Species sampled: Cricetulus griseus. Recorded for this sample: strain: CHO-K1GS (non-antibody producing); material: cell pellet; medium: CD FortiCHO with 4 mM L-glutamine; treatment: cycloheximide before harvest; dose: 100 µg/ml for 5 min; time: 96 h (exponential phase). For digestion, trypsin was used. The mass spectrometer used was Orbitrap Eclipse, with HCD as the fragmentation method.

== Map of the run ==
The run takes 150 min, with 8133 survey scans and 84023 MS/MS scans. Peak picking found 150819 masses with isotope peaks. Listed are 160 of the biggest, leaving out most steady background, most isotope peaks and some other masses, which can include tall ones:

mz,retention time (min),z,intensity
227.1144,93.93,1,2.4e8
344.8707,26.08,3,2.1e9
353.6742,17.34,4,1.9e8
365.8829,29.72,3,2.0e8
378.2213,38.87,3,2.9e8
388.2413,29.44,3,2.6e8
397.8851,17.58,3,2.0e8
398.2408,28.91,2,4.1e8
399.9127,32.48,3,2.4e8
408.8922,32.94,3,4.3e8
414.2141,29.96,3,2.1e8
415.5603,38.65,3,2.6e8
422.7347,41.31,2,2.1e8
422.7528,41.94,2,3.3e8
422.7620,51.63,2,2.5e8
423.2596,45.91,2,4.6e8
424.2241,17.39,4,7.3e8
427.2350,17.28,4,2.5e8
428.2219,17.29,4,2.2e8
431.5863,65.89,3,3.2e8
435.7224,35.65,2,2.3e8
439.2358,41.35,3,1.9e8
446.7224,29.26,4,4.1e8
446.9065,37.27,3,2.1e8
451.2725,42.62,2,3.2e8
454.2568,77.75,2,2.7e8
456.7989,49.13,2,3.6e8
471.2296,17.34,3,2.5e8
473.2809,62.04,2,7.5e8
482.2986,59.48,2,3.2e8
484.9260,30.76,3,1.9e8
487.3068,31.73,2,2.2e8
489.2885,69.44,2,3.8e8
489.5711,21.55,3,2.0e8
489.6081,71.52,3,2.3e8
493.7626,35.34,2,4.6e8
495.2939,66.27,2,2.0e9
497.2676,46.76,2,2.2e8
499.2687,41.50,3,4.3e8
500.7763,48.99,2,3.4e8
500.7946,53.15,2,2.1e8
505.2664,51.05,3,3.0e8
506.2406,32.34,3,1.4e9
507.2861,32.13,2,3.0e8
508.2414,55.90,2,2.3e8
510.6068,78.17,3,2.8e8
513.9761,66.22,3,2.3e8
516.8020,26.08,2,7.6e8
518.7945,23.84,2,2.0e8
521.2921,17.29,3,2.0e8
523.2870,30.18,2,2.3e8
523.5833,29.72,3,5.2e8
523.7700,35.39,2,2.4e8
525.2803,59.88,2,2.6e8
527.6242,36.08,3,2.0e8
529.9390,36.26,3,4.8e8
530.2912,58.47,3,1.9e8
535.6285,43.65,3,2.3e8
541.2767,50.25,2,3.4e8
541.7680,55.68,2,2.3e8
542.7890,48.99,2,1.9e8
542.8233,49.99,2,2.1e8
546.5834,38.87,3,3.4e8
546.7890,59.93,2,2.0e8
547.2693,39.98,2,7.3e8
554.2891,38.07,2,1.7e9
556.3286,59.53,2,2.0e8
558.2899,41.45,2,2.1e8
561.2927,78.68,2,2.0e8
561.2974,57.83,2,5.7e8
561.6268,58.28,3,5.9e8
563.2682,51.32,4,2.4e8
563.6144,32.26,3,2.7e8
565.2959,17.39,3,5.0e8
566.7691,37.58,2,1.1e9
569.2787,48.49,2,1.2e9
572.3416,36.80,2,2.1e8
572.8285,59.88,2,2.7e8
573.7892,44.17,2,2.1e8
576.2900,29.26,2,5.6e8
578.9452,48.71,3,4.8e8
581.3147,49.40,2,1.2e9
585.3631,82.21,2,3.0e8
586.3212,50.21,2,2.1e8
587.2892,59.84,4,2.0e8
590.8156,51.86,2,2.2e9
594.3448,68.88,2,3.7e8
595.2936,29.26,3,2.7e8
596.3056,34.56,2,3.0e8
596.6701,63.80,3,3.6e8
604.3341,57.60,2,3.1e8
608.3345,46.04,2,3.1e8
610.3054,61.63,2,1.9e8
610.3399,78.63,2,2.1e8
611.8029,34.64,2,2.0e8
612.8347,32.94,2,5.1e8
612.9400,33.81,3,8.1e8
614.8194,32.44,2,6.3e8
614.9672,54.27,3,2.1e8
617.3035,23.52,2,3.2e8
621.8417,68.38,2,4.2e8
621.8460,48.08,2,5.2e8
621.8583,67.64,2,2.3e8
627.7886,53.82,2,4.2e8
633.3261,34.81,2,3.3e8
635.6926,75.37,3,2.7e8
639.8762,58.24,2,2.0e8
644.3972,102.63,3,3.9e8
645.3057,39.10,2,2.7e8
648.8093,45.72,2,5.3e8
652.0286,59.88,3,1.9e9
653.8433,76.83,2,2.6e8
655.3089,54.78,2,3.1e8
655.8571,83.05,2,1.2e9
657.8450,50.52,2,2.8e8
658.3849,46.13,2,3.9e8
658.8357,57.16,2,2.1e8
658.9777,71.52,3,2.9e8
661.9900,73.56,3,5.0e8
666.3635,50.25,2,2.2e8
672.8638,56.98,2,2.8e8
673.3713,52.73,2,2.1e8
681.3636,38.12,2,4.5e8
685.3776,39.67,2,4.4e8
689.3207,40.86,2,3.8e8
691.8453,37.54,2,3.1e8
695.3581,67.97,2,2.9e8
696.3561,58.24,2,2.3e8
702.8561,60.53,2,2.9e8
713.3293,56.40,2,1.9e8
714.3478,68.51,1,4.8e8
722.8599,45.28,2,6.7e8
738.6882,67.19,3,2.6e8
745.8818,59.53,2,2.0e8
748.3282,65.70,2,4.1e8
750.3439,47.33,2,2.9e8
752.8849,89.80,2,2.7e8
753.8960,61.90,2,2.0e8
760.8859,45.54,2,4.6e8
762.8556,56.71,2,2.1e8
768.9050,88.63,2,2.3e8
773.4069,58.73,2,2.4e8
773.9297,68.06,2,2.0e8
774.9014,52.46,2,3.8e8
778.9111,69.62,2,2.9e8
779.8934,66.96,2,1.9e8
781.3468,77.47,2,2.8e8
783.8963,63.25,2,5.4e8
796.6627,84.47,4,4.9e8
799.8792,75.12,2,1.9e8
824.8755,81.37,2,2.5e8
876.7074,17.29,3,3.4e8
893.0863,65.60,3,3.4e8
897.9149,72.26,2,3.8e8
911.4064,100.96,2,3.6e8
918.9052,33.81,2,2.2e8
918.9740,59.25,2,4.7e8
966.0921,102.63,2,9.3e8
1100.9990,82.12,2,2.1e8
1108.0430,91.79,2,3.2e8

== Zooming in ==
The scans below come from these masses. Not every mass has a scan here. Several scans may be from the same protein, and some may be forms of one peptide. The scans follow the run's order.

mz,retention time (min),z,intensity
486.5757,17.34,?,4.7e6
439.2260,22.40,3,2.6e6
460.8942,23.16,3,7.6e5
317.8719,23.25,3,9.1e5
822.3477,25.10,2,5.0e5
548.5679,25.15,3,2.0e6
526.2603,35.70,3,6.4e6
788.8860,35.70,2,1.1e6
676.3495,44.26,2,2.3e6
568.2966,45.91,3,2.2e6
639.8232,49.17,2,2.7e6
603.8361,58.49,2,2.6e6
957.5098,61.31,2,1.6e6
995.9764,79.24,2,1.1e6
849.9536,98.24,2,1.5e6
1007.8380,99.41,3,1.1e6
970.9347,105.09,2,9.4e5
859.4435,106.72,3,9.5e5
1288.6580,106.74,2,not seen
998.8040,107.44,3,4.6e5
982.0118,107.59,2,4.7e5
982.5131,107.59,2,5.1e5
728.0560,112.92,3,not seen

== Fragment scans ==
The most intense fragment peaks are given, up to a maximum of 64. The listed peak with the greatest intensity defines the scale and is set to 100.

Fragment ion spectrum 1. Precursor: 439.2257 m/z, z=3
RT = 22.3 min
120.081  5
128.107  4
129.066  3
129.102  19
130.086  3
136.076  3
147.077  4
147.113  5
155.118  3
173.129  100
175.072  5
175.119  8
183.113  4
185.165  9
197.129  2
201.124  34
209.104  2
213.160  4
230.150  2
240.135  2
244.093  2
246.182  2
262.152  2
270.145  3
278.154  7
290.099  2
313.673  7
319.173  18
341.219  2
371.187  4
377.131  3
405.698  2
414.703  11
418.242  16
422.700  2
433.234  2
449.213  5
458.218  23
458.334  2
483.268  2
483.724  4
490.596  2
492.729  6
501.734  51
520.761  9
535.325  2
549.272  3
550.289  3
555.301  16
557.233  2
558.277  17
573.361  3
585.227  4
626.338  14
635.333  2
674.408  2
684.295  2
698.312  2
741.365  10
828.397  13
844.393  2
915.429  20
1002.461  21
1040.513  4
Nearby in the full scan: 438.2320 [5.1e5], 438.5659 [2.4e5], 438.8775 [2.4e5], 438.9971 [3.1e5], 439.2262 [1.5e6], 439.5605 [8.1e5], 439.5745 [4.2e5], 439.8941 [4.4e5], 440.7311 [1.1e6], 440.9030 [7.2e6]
Suggested sequence: TVISSSDAHVGSR, 99%
From: Zinc finger protein 638 isoform X2 (Znf638, A0A9J7H6G0)
Assigned peaks:
147.077,internal SS-CO
173.129,a2
175.072,internal SS
175.119,y1
183.113,b2-H2O
185.165,internal VI-CO
201.124,b2
209.104,internal AH
213.160,internal VI
262.152,y2
278.154,y5^2+
290.099,internal SSD
313.673,y6^2+
319.173,y3
371.187,y7^2+
377.131,internal SSSD
405.698,y8-H2O^2+
414.703,y8^2+
418.242,y4
449.213,y9-H2O^2+
458.218,y9^2+
492.729,y10-H2O^2+
501.734,y10^2+
549.272,y11-H2O^2+
555.301,y5
558.277,y11^2+
626.338,y6
741.365,y7
828.397,y8
915.429,y9
1002.461,y10

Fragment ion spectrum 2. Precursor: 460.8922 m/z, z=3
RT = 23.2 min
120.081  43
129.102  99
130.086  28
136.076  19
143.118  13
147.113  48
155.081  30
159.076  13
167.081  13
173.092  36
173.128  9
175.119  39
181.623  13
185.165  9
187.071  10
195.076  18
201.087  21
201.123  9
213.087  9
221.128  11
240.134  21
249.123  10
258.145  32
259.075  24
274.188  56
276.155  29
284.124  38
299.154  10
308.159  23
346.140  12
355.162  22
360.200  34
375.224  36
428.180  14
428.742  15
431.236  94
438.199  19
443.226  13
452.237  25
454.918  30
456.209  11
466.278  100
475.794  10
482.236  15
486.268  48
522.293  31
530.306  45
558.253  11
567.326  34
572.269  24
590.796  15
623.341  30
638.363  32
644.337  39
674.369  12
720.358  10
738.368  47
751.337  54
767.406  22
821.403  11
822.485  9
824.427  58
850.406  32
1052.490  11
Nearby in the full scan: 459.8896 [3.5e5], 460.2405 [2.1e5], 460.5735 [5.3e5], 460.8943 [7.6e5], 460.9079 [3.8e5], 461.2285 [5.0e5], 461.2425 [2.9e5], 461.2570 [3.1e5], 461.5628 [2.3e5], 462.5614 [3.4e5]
Suggested sequence: AEKNEADTFVEK, 99%
From: Zinc finger protein 638 isoform X2 (Znf638, A0A9J7H6G0)
Assigned peaks:
120.081,Imm-F
129.102,y1-H2O
130.086,y1-NH3
147.113,y1
173.092,a2
201.087,b2
258.145,y2-H2O
276.155,y2
375.224,y3
443.226,b4
522.293,y4
572.269,b5
590.796,y10^2+
623.341,y5
720.358,y6-H2O
738.368,y6
1052.490,y9
Likely also present: LSHGSPGDVVAGQR (3+, m/z 460.57): y1 175.119, b2 201.123, y3 360.200, y4 431.236, b5 482.236, y5 530.306, b8 751.337, b9 850.406

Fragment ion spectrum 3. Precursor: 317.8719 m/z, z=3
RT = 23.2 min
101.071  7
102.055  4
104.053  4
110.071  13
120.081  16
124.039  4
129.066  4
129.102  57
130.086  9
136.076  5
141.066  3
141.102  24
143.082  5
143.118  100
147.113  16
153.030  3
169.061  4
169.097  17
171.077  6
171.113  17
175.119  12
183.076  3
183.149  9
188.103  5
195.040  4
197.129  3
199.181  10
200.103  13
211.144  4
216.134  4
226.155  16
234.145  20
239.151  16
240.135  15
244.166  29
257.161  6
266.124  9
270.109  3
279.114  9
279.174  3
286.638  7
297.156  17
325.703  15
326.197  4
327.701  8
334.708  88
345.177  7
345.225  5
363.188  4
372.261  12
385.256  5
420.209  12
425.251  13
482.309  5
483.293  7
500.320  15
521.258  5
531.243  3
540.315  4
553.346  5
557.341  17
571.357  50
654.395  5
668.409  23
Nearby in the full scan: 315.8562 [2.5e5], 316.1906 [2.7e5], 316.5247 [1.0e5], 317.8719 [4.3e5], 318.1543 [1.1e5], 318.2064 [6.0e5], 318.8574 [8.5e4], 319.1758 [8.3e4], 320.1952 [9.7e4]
Suggested sequence: GLLPAQKPK, 99%
From: Zinc finger protein 638 isoform X2 (Znf638, A0A9J7H6G0)
Assigned peaks:
101.071,Imm-Q
129.102,y1-H2O
130.086,y1-NH3
141.102,internal PA-CO
143.118,a2
147.113,y1
169.097,internal PA
171.113,b2
183.149,internal LP-CO
200.103,internal AQ
211.144,internal LP
226.155,y2-H2O
244.166,y2
257.161,internal QK
297.156,internal PAQ
326.197,y6-NH3^2+
334.708,y6^2+
372.261,y3
425.251,internal PAQK
482.309,y4-H2O
483.293,y4-NH3
500.320,y4
571.357,y5
668.409,y6

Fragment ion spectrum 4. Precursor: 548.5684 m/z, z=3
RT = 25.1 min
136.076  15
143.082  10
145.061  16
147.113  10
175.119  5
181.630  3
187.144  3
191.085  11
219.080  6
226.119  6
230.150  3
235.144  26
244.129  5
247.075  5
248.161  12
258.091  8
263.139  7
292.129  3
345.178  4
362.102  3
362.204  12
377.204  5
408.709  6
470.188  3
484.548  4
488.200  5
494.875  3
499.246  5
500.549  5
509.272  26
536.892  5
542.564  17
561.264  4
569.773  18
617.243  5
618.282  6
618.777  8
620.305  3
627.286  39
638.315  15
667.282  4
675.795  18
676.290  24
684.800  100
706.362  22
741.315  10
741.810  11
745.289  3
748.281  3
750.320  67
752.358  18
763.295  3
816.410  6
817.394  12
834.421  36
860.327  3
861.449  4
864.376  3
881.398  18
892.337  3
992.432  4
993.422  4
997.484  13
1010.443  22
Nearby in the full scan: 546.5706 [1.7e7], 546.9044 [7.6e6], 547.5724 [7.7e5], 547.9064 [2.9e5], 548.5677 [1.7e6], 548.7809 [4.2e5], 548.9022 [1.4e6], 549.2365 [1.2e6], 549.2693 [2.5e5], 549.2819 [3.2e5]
Suggested sequence: GSMDDKEENEFNTK, 99%
From: Zinc finger protein 638 isoform X2 (Znf638, A0A9J7H6G0)
Assigned peaks:
145.061,b2
147.113,y1
191.085,internal SM-CO
219.080,internal SM
230.150,y2-H2O
244.129,internal DK
247.075,internal MD
248.161,y2
258.091,b3-H2O
345.178,y3-NH3
362.102,internal MDD
362.204,y3
488.200,internal DDKE
500.549,y12^3+
509.272,y4
542.564,parent-H2O^3+
561.264,y9-NH3^2+
569.773,y9^2+
618.282,y10-H2O^2+
618.777,y10-NH3^2+
620.305,y5-H2O
627.286,y10^2+
638.315,y5
675.795,y11-H2O^2+
676.290,y11-NH3^2+
684.800,y11^2+
741.315,y12-H2O^2+
741.810,y12-NH3^2+
745.289,b7-H2O
750.320,y12^2+
752.358,y6
763.295,b7
864.376,y7-NH3
881.398,y7
892.337,b8
992.432,y8-H2O
993.422,y8-NH3
1010.443,y8

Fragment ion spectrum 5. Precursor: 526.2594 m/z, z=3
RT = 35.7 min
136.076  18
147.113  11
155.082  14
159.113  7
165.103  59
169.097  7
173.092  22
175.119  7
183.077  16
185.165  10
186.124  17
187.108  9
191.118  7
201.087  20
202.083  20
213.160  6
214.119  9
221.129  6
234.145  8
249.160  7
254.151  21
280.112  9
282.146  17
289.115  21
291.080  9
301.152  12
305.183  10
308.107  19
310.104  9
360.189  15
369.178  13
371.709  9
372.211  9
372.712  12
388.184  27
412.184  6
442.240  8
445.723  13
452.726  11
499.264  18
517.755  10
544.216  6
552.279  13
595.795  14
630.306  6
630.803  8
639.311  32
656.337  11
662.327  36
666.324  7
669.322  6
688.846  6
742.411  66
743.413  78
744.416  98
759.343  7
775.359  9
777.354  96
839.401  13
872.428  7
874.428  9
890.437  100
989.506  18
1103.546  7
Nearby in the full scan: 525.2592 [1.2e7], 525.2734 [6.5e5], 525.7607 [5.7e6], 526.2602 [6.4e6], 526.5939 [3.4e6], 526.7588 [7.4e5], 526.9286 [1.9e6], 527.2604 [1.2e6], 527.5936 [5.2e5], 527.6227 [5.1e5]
Suggested sequence: EAVSSNVIDYGHASK, 99%
From: Zinc finger protein 638 isoform X2 (Znf638, A0A9J7H6G0)
Assigned peaks:
136.076,Imm-Y
147.113,y1
159.113,internal VS-CO
169.097,internal VS-H2O
173.092,a2
183.077,b2-H2O
185.165,internal VI-CO
186.124,internal NV-CO
187.108,internal VS
201.087,b2
202.083,internal SN
213.160,internal VI
214.119,internal NV
234.145,y2
282.146,b3-H2O
289.115,internal SSN
301.152,internal SNV
305.183,y3
369.178,b4-H2O
388.184,internal VSSN
442.240,y4
445.723,y8^2+
499.264,y5
552.279,y10^2+
595.795,y11^2+
630.306,y12-H2O^2+
630.803,y12-NH3^2+
639.311,y12^2+
662.327,y6
669.322,b7-H2O
688.846,y13^2+
759.343,y7-H2O
777.354,y7
872.428,y8-H2O
890.437,y8
989.506,y9
1103.546,y10

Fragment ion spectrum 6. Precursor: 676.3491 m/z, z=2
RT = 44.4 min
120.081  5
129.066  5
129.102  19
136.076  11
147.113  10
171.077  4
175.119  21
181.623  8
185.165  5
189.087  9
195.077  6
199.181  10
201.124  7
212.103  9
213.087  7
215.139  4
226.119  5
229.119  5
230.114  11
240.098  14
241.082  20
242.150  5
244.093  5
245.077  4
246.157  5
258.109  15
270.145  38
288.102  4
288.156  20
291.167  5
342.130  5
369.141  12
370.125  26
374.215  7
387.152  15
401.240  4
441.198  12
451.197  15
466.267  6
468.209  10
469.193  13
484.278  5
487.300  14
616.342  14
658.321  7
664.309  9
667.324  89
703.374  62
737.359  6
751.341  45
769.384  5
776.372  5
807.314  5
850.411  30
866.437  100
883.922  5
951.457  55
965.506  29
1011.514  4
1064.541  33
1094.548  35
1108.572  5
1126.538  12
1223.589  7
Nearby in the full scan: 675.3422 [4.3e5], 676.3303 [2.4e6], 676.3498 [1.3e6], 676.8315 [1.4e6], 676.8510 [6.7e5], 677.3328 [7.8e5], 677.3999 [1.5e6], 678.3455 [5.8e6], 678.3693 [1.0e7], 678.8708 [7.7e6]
Suggested sequence: TSVLTVSNVC(cam)GSK, 99%
From: Zinc finger protein 638 isoform X2 (Znf638, A0A9J7H6G0)
Assigned peaks:
129.102,y1-H2O
147.113,y1
171.077,b2-H2O
189.087,b2
270.145,b3-H2O
288.156,b3
291.167,y3
401.240,b4
451.197,y4
484.278,b5-H2O
664.309,y6
751.341,y7
850.411,y8
951.457,y9
1064.541,y10

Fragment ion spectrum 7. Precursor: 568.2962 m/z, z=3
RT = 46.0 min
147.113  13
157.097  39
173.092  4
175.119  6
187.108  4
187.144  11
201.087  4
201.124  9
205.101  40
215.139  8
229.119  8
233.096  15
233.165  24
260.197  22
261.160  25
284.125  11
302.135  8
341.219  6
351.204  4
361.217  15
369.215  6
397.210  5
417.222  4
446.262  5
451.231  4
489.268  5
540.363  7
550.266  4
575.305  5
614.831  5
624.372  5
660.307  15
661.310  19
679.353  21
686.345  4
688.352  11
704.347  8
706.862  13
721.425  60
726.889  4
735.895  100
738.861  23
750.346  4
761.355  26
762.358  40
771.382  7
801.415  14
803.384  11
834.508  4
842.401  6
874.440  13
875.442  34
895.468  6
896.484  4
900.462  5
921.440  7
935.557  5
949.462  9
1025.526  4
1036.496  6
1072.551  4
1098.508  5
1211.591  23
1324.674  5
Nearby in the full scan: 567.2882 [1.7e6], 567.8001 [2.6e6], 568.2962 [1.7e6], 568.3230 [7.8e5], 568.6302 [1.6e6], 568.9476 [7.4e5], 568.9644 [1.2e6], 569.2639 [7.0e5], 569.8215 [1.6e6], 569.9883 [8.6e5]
Suggested sequence: TMIERPTAVEEADLK, 99%
From: Zinc finger protein 638 isoform X2 (Znf638, A0A9J7H6G0)
Assigned peaks:
147.113,y1
205.101,a2
233.096,b2
260.197,y2
369.215,internal PTAV
446.262,y4
575.305,y5
614.831,y11^2+
679.353,y12^2+
704.347,y6
726.889,y13-H2O^2+
735.895,y13^2+
801.415,y14^2+
900.462,b8
1072.551,y10
Likely also present: EATLPPVSPPK (2+, m/z 568.32): b2 201.087, b3 302.135, y3 341.219, y6 624.372, y7 721.425, y8 834.508, y9 935.557

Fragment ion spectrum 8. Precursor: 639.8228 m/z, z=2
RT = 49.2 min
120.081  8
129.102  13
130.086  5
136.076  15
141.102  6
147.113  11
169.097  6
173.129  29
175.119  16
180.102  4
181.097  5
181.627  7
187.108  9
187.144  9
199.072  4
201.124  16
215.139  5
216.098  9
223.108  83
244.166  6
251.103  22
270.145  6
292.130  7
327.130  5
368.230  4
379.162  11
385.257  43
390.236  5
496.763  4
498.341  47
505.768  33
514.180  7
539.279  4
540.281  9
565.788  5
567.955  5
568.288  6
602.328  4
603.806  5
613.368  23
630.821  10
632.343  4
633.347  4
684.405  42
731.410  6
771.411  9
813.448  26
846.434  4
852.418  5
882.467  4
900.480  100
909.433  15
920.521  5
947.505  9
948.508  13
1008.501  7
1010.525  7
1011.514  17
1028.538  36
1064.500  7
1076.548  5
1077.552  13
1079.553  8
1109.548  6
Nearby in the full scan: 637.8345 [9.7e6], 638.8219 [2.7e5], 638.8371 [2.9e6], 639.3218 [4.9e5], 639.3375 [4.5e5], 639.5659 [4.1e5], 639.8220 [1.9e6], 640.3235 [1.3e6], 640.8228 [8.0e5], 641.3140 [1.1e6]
Suggested sequence: SYQSEADLPIR, 99%
From: Zinc finger protein 638 isoform X2 (Znf638, A0A9J7H6G0)
Assigned peaks:
136.076,Imm-Y
175.119,y1
216.098,internal QS
223.108,a2
251.103,b2
292.130,internal YQ
368.230,y3-NH3
379.162,b3
385.257,y3
498.341,y4
505.768,y9-H2O^2+
613.368,y5
630.821,parent-H2O^2+
684.405,y6
813.448,y7
882.467,y8-H2O
900.480,y8
1010.525,y9-H2O
1011.514,y9-NH3
1028.538,y9

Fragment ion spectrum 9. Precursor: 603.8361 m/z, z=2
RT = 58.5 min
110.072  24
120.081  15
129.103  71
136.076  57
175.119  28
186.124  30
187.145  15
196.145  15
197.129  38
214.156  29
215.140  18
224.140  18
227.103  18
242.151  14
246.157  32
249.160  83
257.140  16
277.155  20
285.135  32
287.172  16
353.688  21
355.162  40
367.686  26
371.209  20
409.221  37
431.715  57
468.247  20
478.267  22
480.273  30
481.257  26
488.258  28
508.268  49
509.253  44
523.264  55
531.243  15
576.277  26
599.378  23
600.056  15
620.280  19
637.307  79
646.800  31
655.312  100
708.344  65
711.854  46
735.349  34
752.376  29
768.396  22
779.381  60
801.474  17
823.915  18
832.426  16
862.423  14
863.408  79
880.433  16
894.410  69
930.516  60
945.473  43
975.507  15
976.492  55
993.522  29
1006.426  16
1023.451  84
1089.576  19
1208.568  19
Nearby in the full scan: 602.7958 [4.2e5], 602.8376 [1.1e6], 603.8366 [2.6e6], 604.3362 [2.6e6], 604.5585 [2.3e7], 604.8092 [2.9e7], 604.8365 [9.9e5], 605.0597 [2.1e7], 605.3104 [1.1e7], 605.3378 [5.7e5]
Suggested sequence: YIETTPLEIK, 90%
From: Zinc finger protein 638 isoform X2 (Znf638, A0A9J7H6G0)
Assigned peaks:
129.103,y1-H2O
136.076,Imm-Y
249.160,a2
277.155,b2
599.378,y5
801.474,y7
930.516,y8
Likely also present: QLFHPEQLITGKEDAANNYAR (4+, m/z 604.56): y1 175.119, b2 242.151, y2 246.157, y3 409.221, y4 523.264, y5 637.307, y6 708.344, b6 752.376, y7 779.381, b7 880.433, y8 894.410, y9 1023.451, y11 1208.568

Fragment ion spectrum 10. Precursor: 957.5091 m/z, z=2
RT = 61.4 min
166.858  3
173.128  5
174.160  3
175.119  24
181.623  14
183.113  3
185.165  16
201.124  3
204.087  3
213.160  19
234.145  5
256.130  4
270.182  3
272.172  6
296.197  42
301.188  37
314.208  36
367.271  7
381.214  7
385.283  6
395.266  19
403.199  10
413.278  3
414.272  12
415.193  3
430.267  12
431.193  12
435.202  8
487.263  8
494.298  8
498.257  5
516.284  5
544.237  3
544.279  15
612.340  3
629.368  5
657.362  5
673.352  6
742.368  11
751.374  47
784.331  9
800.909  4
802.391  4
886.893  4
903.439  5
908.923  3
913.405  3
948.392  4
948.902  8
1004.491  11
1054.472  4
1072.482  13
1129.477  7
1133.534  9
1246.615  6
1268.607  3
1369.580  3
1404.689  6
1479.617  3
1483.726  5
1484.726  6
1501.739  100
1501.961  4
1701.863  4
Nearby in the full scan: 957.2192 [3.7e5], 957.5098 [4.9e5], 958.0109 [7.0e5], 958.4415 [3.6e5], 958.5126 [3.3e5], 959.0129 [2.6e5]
Suggested sequence: LVTVPGTLETTENEPVSK, 99%
From: Zinc finger protein 638 isoform X2 (Znf638, A0A9J7H6G0)
Assigned peaks:
173.128,internal VT-CO
183.113,internal VT-H2O
185.165,a2
201.124,internal VT
213.160,b2
234.145,y2
256.130,internal PGT
296.197,b3-H2O
314.208,b3
385.283,a4
395.266,b4-H2O
413.278,b4
430.267,y4
498.257,internal PGTLE
673.352,y6
742.368,y14-H2O^2+
751.374,y14^2+
800.909,y15^2+
802.391,y7
903.439,y8
1004.491,y9
1133.534,y10
1246.615,y11
1404.689,y13
1483.726,y14-H2O
1484.726,y14-H2O iso1
1501.739,y14
1701.863,y16

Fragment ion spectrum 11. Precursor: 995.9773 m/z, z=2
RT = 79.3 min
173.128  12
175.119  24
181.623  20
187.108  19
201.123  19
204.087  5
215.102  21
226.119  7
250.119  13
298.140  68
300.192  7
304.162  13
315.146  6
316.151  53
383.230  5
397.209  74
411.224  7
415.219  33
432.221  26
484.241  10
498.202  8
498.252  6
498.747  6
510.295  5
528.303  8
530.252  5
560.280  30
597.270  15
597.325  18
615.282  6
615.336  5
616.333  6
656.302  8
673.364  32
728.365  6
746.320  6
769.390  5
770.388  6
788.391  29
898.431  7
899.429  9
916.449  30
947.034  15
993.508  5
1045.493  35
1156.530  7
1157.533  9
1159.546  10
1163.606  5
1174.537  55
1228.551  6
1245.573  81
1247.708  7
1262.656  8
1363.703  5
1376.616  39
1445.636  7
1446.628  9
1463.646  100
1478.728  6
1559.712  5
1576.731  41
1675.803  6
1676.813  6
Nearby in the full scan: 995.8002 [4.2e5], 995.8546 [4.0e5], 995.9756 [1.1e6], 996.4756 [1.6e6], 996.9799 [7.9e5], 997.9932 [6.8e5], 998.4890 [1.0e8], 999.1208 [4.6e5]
Suggested sequence: DVTVLSMAEEQDLQQER, 99%
From: Zinc finger protein 638 isoform X2 (Znf638, A0A9J7H6G0)
Assigned peaks:
173.128,internal VT-CO
175.119,y1
187.108,a2
201.123,internal VT
215.102,b2
298.140,b3-H2O
300.192,internal VTV
304.162,y2
316.151,b3
397.209,b4-H2O
415.219,b4
432.221,y3
510.295,b5-H2O
528.303,b5
560.280,y4
597.325,b6-H2O
615.336,b6
673.364,y5
728.365,b7-H2O
770.388,y6-H2O
788.391,y6
898.431,y7-H2O
899.429,y7-NH3
916.449,y7
1045.493,y8
1156.530,y9-H2O
1157.533,y9-H2O iso1
1174.537,y9
1228.551,y10-NH3
1245.573,y10
1376.616,y11
1445.636,y12-H2O
1446.628,y12-NH3
1463.646,y12
1576.731,y13
1675.803,y14
1676.813,y14 iso1

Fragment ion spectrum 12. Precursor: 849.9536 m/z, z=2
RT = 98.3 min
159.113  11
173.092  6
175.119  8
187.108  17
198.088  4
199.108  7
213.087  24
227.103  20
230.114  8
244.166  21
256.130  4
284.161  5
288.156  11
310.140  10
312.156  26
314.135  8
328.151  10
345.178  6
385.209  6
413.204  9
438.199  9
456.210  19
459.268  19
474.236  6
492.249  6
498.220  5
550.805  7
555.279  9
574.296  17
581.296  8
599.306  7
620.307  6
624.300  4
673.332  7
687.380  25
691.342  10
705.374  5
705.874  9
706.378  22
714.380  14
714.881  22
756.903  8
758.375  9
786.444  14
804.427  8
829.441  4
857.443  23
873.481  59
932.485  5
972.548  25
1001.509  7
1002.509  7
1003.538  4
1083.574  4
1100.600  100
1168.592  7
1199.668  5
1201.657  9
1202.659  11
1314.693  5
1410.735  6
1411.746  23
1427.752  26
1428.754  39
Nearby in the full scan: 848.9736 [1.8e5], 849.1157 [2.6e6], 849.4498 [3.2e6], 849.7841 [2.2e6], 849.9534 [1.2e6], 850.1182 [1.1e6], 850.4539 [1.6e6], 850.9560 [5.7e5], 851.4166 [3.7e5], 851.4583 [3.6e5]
Suggested sequence: SVTPDVPGDLDFLVPK, 90%
From: Zinc finger protein 638 isoform X2 (Znf638, A0A9J7H6G0)
Assigned peaks:
159.113,a2
187.108,b2
244.166,y2
288.156,b3
312.156,internal PDV
314.135,internal TPD
385.209,b4
413.204,internal VTPD
498.220,internal PGDLD
550.805,y10^2+
581.296,b6-H2O
599.306,b6
706.378,y13^2+
756.903,y14^2+
1083.574,y10-NH3
1100.600,y10
1199.668,y11
1314.693,y12
1411.746,y13

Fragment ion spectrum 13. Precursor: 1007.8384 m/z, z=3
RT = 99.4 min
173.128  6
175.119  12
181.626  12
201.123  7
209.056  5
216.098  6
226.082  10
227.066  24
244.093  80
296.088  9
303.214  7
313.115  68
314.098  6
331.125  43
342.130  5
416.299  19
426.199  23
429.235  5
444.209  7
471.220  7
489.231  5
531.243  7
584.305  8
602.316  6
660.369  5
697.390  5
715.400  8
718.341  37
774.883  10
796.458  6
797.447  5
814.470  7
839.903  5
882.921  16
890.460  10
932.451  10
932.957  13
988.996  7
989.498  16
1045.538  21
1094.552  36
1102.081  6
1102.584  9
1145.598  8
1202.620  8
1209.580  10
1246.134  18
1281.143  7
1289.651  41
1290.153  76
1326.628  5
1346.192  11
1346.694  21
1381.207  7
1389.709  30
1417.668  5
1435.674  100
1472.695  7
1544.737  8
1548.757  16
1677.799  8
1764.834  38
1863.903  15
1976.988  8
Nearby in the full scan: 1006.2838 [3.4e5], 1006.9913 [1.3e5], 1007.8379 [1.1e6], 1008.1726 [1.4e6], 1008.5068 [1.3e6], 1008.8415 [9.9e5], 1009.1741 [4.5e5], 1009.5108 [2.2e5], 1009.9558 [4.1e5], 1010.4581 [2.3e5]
Suggested sequence: DQSLSSNSILLVSELPEDGFTEEDIRK, 99%
From: Zinc finger protein 638 isoform X2 (Znf638, A0A9J7H6G0)
Assigned peaks:
173.128,internal SL-CO
201.123,internal SL
216.098,a2
226.082,b2-H2O
227.066,b2-NH3
244.093,b2
303.214,y2
313.115,b3-H2O
314.098,b3-NH3
331.125,b3
342.130,internal PED
416.299,y3
426.199,b4-H2O
429.235,internal LVSE
444.209,b4
531.243,b5
660.369,y5
718.341,y12^2+
774.883,y13^2+
882.921,y15^2+
890.460,y7
932.451,y16^2+
932.957,y16^2+ iso1
988.996,y17^2+
989.498,y17^2+ iso1
1045.538,y18^2+
1094.552,y9
1102.081,y19^2+
1102.584,y19^2+ iso1
1145.598,y20^2+
1202.620,y21^2+
1209.580,y10
1246.134,y22^2+
1281.143,y23-NH3^2+
1289.651,y23^2+
1290.153,y23^2+ iso1
1346.192,y24^2+
1346.694,y24^2+ iso1
1381.207,y25-NH3^2+
1389.709,y25^2+
1417.668,y12-H2O
1435.674,y12
1548.757,y13
1677.799,y14
1764.834,y15
1863.903,y16
1976.988,y17

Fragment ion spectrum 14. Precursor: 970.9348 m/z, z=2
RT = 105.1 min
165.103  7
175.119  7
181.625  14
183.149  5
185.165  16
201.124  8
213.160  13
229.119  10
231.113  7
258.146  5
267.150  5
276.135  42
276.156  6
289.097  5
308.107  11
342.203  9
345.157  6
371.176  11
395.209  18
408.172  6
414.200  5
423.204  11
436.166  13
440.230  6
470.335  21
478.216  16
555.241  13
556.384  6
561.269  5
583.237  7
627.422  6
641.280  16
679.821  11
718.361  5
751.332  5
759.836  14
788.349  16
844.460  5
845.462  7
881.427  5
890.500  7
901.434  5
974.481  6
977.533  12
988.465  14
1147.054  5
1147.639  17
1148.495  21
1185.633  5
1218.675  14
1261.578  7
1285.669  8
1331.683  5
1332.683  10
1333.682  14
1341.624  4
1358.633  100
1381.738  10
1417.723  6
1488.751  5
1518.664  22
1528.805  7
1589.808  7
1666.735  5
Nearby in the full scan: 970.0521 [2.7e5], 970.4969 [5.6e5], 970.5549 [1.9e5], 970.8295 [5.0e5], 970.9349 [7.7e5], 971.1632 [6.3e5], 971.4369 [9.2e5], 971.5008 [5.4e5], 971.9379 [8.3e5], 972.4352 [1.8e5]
Suggested sequence: AGFFC(cam)PIC(cam)SLFYSDEK, 99%
From: Zinc finger protein 638 isoform X2 (Znf638, A0A9J7H6G0)
Assigned peaks:
201.124,internal SL
258.146,y2-H2O
276.135,b3
276.156,y2
308.107,internal FC(cam)
371.176,internal C(cam)PI
395.209,a4
423.204,b4
478.216,y4
555.241,a5
583.237,b5
641.280,y5
679.821,y11^2+
718.361,internal PIC(cam)SLF
759.836,y12^2+
788.349,y6
901.434,y7
988.465,y8
1148.495,y9
1261.578,y10
1358.633,y11
1518.664,y12

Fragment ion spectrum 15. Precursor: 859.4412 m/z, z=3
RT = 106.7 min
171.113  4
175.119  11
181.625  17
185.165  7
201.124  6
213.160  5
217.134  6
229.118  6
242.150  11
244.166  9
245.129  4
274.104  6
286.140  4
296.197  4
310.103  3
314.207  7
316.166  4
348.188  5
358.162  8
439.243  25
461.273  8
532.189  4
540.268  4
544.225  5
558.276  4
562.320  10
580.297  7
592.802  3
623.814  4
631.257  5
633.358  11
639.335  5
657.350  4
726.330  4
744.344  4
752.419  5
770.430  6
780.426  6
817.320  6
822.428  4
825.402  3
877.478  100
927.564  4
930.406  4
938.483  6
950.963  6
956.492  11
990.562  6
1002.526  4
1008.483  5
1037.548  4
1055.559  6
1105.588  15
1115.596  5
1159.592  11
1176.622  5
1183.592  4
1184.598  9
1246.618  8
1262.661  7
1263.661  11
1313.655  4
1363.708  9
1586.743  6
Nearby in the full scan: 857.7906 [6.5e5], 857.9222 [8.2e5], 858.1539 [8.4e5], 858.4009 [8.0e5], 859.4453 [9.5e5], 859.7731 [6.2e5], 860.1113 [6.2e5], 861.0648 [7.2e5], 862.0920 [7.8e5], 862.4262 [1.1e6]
Suggested sequence: LVTVDEIGEVEESADIPFATLNSK, 99%
From: Zinc finger protein 638 isoform X2 (Znf638, A0A9J7H6G0)
Assigned peaks:
171.113,internal IG
185.165,a2
201.124,internal VT
213.160,b2
217.134,internal PF-CO
229.118,internal EV
245.129,internal PF
274.104,internal SAD
286.140,internal GEV
296.197,b3-H2O
314.207,b3
316.166,internal PFA
348.188,y3
358.162,internal DEI
439.243,y8^2+
461.273,y4
562.320,y5
623.814,y12-NH3^2+
633.358,y6
639.335,b6-H2O
657.350,b6
752.419,b7-H2O
770.430,b7
780.426,y7
877.478,y8
938.483,b9-H2O
956.492,b9
990.562,y9
1037.548,b10-H2O
1055.559,b10
1105.588,y10
1159.592,y11-NH3
1176.622,y11
1184.598,b11
1263.661,y12
1313.655,b12
1586.743,b15

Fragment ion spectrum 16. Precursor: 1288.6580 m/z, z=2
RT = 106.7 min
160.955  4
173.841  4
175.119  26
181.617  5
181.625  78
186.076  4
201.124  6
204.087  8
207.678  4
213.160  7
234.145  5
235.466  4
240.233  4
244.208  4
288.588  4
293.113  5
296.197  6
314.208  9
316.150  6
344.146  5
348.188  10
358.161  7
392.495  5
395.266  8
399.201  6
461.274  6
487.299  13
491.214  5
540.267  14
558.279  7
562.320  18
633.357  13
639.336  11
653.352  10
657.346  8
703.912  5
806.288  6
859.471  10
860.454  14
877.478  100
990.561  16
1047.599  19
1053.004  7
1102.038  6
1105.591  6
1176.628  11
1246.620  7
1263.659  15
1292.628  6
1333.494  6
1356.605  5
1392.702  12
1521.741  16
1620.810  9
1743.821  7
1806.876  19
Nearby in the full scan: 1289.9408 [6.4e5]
The same neutral mass as scan 15, in a different charge state and at about the same time. The peaks in common include that scan's y4, y5, y6, y8, y9, y10, y11 and y12.
Suggested sequence: LVTVDEIGEVEESADIPFATLNSK, 99%
From: Zinc finger protein 638 isoform X2 (Znf638, A0A9J7H6G0)
Assigned peaks:
201.124,internal VT
213.160,b2
234.145,y2
296.197,b3-H2O
314.208,b3
316.150,internal TVD
344.146,internal VDE
348.188,y3
358.161,internal DEI
395.266,b4-H2O
461.274,y4
562.320,y5
633.357,y6
639.336,b6-H2O
657.346,b6
859.471,y8-H2O
860.454,y8-NH3
877.478,y8
990.561,y9
1105.591,y10
1176.628,y11
1263.659,y12
1392.702,y13
1521.741,y14
1620.810,y15
1806.876,y17

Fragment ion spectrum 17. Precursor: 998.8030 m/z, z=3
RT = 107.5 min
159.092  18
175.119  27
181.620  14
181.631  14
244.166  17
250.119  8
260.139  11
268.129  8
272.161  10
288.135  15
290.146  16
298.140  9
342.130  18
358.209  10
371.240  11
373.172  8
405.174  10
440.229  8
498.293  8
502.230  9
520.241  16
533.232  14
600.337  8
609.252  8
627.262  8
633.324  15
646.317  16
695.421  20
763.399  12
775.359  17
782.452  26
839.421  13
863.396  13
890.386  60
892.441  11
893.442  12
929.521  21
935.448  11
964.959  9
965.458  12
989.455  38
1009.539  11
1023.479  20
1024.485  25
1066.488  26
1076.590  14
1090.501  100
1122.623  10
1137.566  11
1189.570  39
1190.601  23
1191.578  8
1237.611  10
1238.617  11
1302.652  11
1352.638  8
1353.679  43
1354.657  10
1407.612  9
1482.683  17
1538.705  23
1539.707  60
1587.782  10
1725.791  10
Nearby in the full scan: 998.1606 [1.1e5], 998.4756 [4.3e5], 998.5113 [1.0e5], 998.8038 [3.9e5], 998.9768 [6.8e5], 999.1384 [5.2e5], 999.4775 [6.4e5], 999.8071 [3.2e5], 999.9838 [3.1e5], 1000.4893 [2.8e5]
Suggested sequence: DSIGFISSQMPEDPSTLVTVDEIQDDR, 99%
From: Zinc finger protein 638 isoform X2 (Znf638, A0A9J7H6G0)
Assigned peaks:
175.119,y1
290.146,y2
298.140,b3-H2O
342.130,internal PED
373.172,b4
405.174,y3
498.293,internal PSTLV
502.230,b5-H2O
520.241,b5
533.232,y4
627.262,internal PEDPST
633.324,b6
646.317,y5
775.359,y6
890.386,y7
935.448,b9
964.959,y17^2+
965.458,y17^2+ iso1
989.455,y8
1066.488,b10
1090.501,y9
1189.570,y10
1302.652,y11
1407.612,b13
1587.782,y14
Likely also present: GITWGEDTLMEYLENPK (2+, m/z 998.48): y2 244.166, b3 272.161, y3 358.209, y5 600.337, y6 763.399, y7 892.441, y8 1023.479, y10 1237.611, y11 1352.638, y13 1538.705

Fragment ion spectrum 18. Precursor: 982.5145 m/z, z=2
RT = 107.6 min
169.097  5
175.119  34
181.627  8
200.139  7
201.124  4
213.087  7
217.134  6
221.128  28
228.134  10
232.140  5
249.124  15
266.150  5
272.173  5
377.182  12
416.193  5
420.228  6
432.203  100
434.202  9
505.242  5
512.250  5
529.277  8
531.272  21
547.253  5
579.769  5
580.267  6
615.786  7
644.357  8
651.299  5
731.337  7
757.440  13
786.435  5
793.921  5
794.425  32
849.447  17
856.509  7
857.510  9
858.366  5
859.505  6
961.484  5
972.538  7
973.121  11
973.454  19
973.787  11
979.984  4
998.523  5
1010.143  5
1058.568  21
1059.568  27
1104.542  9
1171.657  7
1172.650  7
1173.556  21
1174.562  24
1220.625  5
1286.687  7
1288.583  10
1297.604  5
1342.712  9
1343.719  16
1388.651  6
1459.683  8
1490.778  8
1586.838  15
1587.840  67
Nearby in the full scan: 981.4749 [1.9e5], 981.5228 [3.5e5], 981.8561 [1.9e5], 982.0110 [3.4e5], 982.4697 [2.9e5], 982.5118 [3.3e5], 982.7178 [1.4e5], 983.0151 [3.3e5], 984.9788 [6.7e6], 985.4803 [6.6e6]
Suggested sequence: TFQPFGNISDVLLVPC(cam)R picked at isotope +1, 98%
From: Zinc finger protein 638 isoform X2 (Znf638, A0A9J7H6G0)
Assigned peaks:
175.119,y1
221.128,a2
249.124,b2
377.182,b3
416.193,internal PFGN
432.203,y3
529.277,internal PFGNI
531.272,y4
644.357,y5
757.440,y6
793.921,y14^2+
794.425,y14^2+ iso1
856.509,y7
857.510,y7 iso1
1058.568,y9
1059.568,y9 iso1
1171.657,y10
1172.650,y10 iso1
1342.712,y12
1343.719,y12 iso1
1586.838,y14
1587.840,y14 iso1

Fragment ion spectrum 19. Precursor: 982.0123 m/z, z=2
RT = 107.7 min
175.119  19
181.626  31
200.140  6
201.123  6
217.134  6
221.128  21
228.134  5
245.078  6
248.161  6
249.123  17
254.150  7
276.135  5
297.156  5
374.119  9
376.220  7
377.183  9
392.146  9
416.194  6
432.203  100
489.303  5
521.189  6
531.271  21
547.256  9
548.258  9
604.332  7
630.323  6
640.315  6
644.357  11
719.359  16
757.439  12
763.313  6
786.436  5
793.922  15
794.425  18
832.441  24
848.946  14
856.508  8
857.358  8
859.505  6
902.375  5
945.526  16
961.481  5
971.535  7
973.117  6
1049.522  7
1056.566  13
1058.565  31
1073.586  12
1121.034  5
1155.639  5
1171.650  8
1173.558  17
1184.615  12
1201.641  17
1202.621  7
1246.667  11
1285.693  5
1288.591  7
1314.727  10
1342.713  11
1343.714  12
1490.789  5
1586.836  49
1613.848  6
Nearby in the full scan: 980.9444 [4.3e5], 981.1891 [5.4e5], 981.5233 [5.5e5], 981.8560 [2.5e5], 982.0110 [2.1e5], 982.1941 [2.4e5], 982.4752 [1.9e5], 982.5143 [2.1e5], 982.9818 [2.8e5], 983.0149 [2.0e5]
Suggested sequence: TFQPFGNISDVLLVPC(cam)R, 99%
From: Zinc finger protein 638 isoform X2 (Znf638, A0A9J7H6G0)
Assigned peaks:
175.119,y1
200.140,internal NI-CO
201.123,internal IS
221.128,a2
228.134,internal NI
249.123,b2
276.135,internal FQ
377.183,b3
416.194,internal PFGN
432.203,y3
531.271,y4
644.357,y5
757.439,y6
793.922,y14^2+
794.425,y14^2+ iso1
848.946,y15-H2O^2+
856.508,y7
971.535,y8
1058.565,y9
1171.650,y10
1285.693,y11
1342.713,y12
1343.714,y12 iso1
1586.836,y14

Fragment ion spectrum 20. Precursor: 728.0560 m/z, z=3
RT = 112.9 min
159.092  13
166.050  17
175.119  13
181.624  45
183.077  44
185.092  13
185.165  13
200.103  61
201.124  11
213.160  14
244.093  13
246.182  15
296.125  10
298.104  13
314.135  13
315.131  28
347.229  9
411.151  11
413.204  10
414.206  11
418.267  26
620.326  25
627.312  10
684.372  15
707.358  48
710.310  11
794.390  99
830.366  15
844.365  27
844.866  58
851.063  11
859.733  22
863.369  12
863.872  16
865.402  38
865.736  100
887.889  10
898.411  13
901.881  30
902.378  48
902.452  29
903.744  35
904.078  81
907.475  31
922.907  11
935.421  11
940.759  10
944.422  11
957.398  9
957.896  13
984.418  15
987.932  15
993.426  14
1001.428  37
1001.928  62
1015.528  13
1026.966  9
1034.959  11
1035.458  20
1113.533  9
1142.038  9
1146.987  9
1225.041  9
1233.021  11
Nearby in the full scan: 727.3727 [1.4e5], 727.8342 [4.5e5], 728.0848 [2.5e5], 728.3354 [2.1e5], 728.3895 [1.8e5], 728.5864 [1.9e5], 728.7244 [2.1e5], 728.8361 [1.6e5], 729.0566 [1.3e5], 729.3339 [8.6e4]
Suggested sequence: VILQLESPESALSMYNFLK, 60%
From: Zinc finger protein 638 isoform X2 (Znf638, A0A9J7H6G0), if the peptide is right
Assigned peaks:
185.165,a2
213.160,b2
684.372,y5
902.452,y7
1015.528,y8

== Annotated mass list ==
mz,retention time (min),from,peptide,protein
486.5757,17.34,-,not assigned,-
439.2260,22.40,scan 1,TVISSSDAHVGSR,Znf638
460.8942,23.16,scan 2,AEKNEADTFVEK,Znf638
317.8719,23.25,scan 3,GLLPAQKPK,Znf638
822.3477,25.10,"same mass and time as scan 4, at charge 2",GSMDDKEENEFNTK,Znf638
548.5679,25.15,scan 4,GSMDDKEENEFNTK,Znf638
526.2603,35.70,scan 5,EAVSSNVIDYGHASK,Znf638
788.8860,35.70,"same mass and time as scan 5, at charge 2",EAVSSNVIDYGHASK,Znf638
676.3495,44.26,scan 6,TSVLTVSNVC(cam)GSK,Znf638
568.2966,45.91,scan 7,TMIERPTAVEEADLK,Znf638
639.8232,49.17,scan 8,SYQSEADLPIR,Znf638
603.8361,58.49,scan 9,YIETTPLEIK,Znf638
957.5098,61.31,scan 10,LVTVPGTLETTENEPVSK,Znf638
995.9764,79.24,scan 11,DVTVLSMAEEQDLQQER,Znf638
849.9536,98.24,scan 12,SVTPDVPGDLDFLVPK,Znf638
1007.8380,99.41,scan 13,DQSLSSNSILLVSELPEDGFTEEDIRK,Znf638
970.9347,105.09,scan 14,AGFFC(cam)PIC(cam)SLFYSDEK,Znf638
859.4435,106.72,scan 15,LVTVDEIGEVEESADIPFATLNSK,Znf638
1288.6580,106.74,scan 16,LVTVDEIGEVEESADIPFATLNSK,Znf638
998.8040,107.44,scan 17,DSIGFISSQMPEDPSTLVTVDEIQDDR,Znf638
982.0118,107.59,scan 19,TFQPFGNISDVLLVPC(cam)R,Znf638
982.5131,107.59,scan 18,TFQPFGNISDVLLVPC(cam)R picked at isotope +1,Znf638
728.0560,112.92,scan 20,VILQLESPESALSMYNFLK (uncertain),"Znf638, if the peptide is right"

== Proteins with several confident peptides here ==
- Scans 1, 2, 3, 4, 5, 6, 7, 8, 9, 10, 11, 12, 13, 14, 15, 16, 17, 18 and 19: 17 peptides of Zinc finger protein 638 isoform X2 (Znf638, A0A9J7H6G0). These scans cover residues 202-216, 353-365, 370-380, 602-610, 669-712, 731-740, 856-873, 1279-1292, 1305-1316, 1354-1366, 1632-1672, 1681-1707, 1804-1818 and 1837-1868 of its 1905 residues. Scan 20 may belong here too.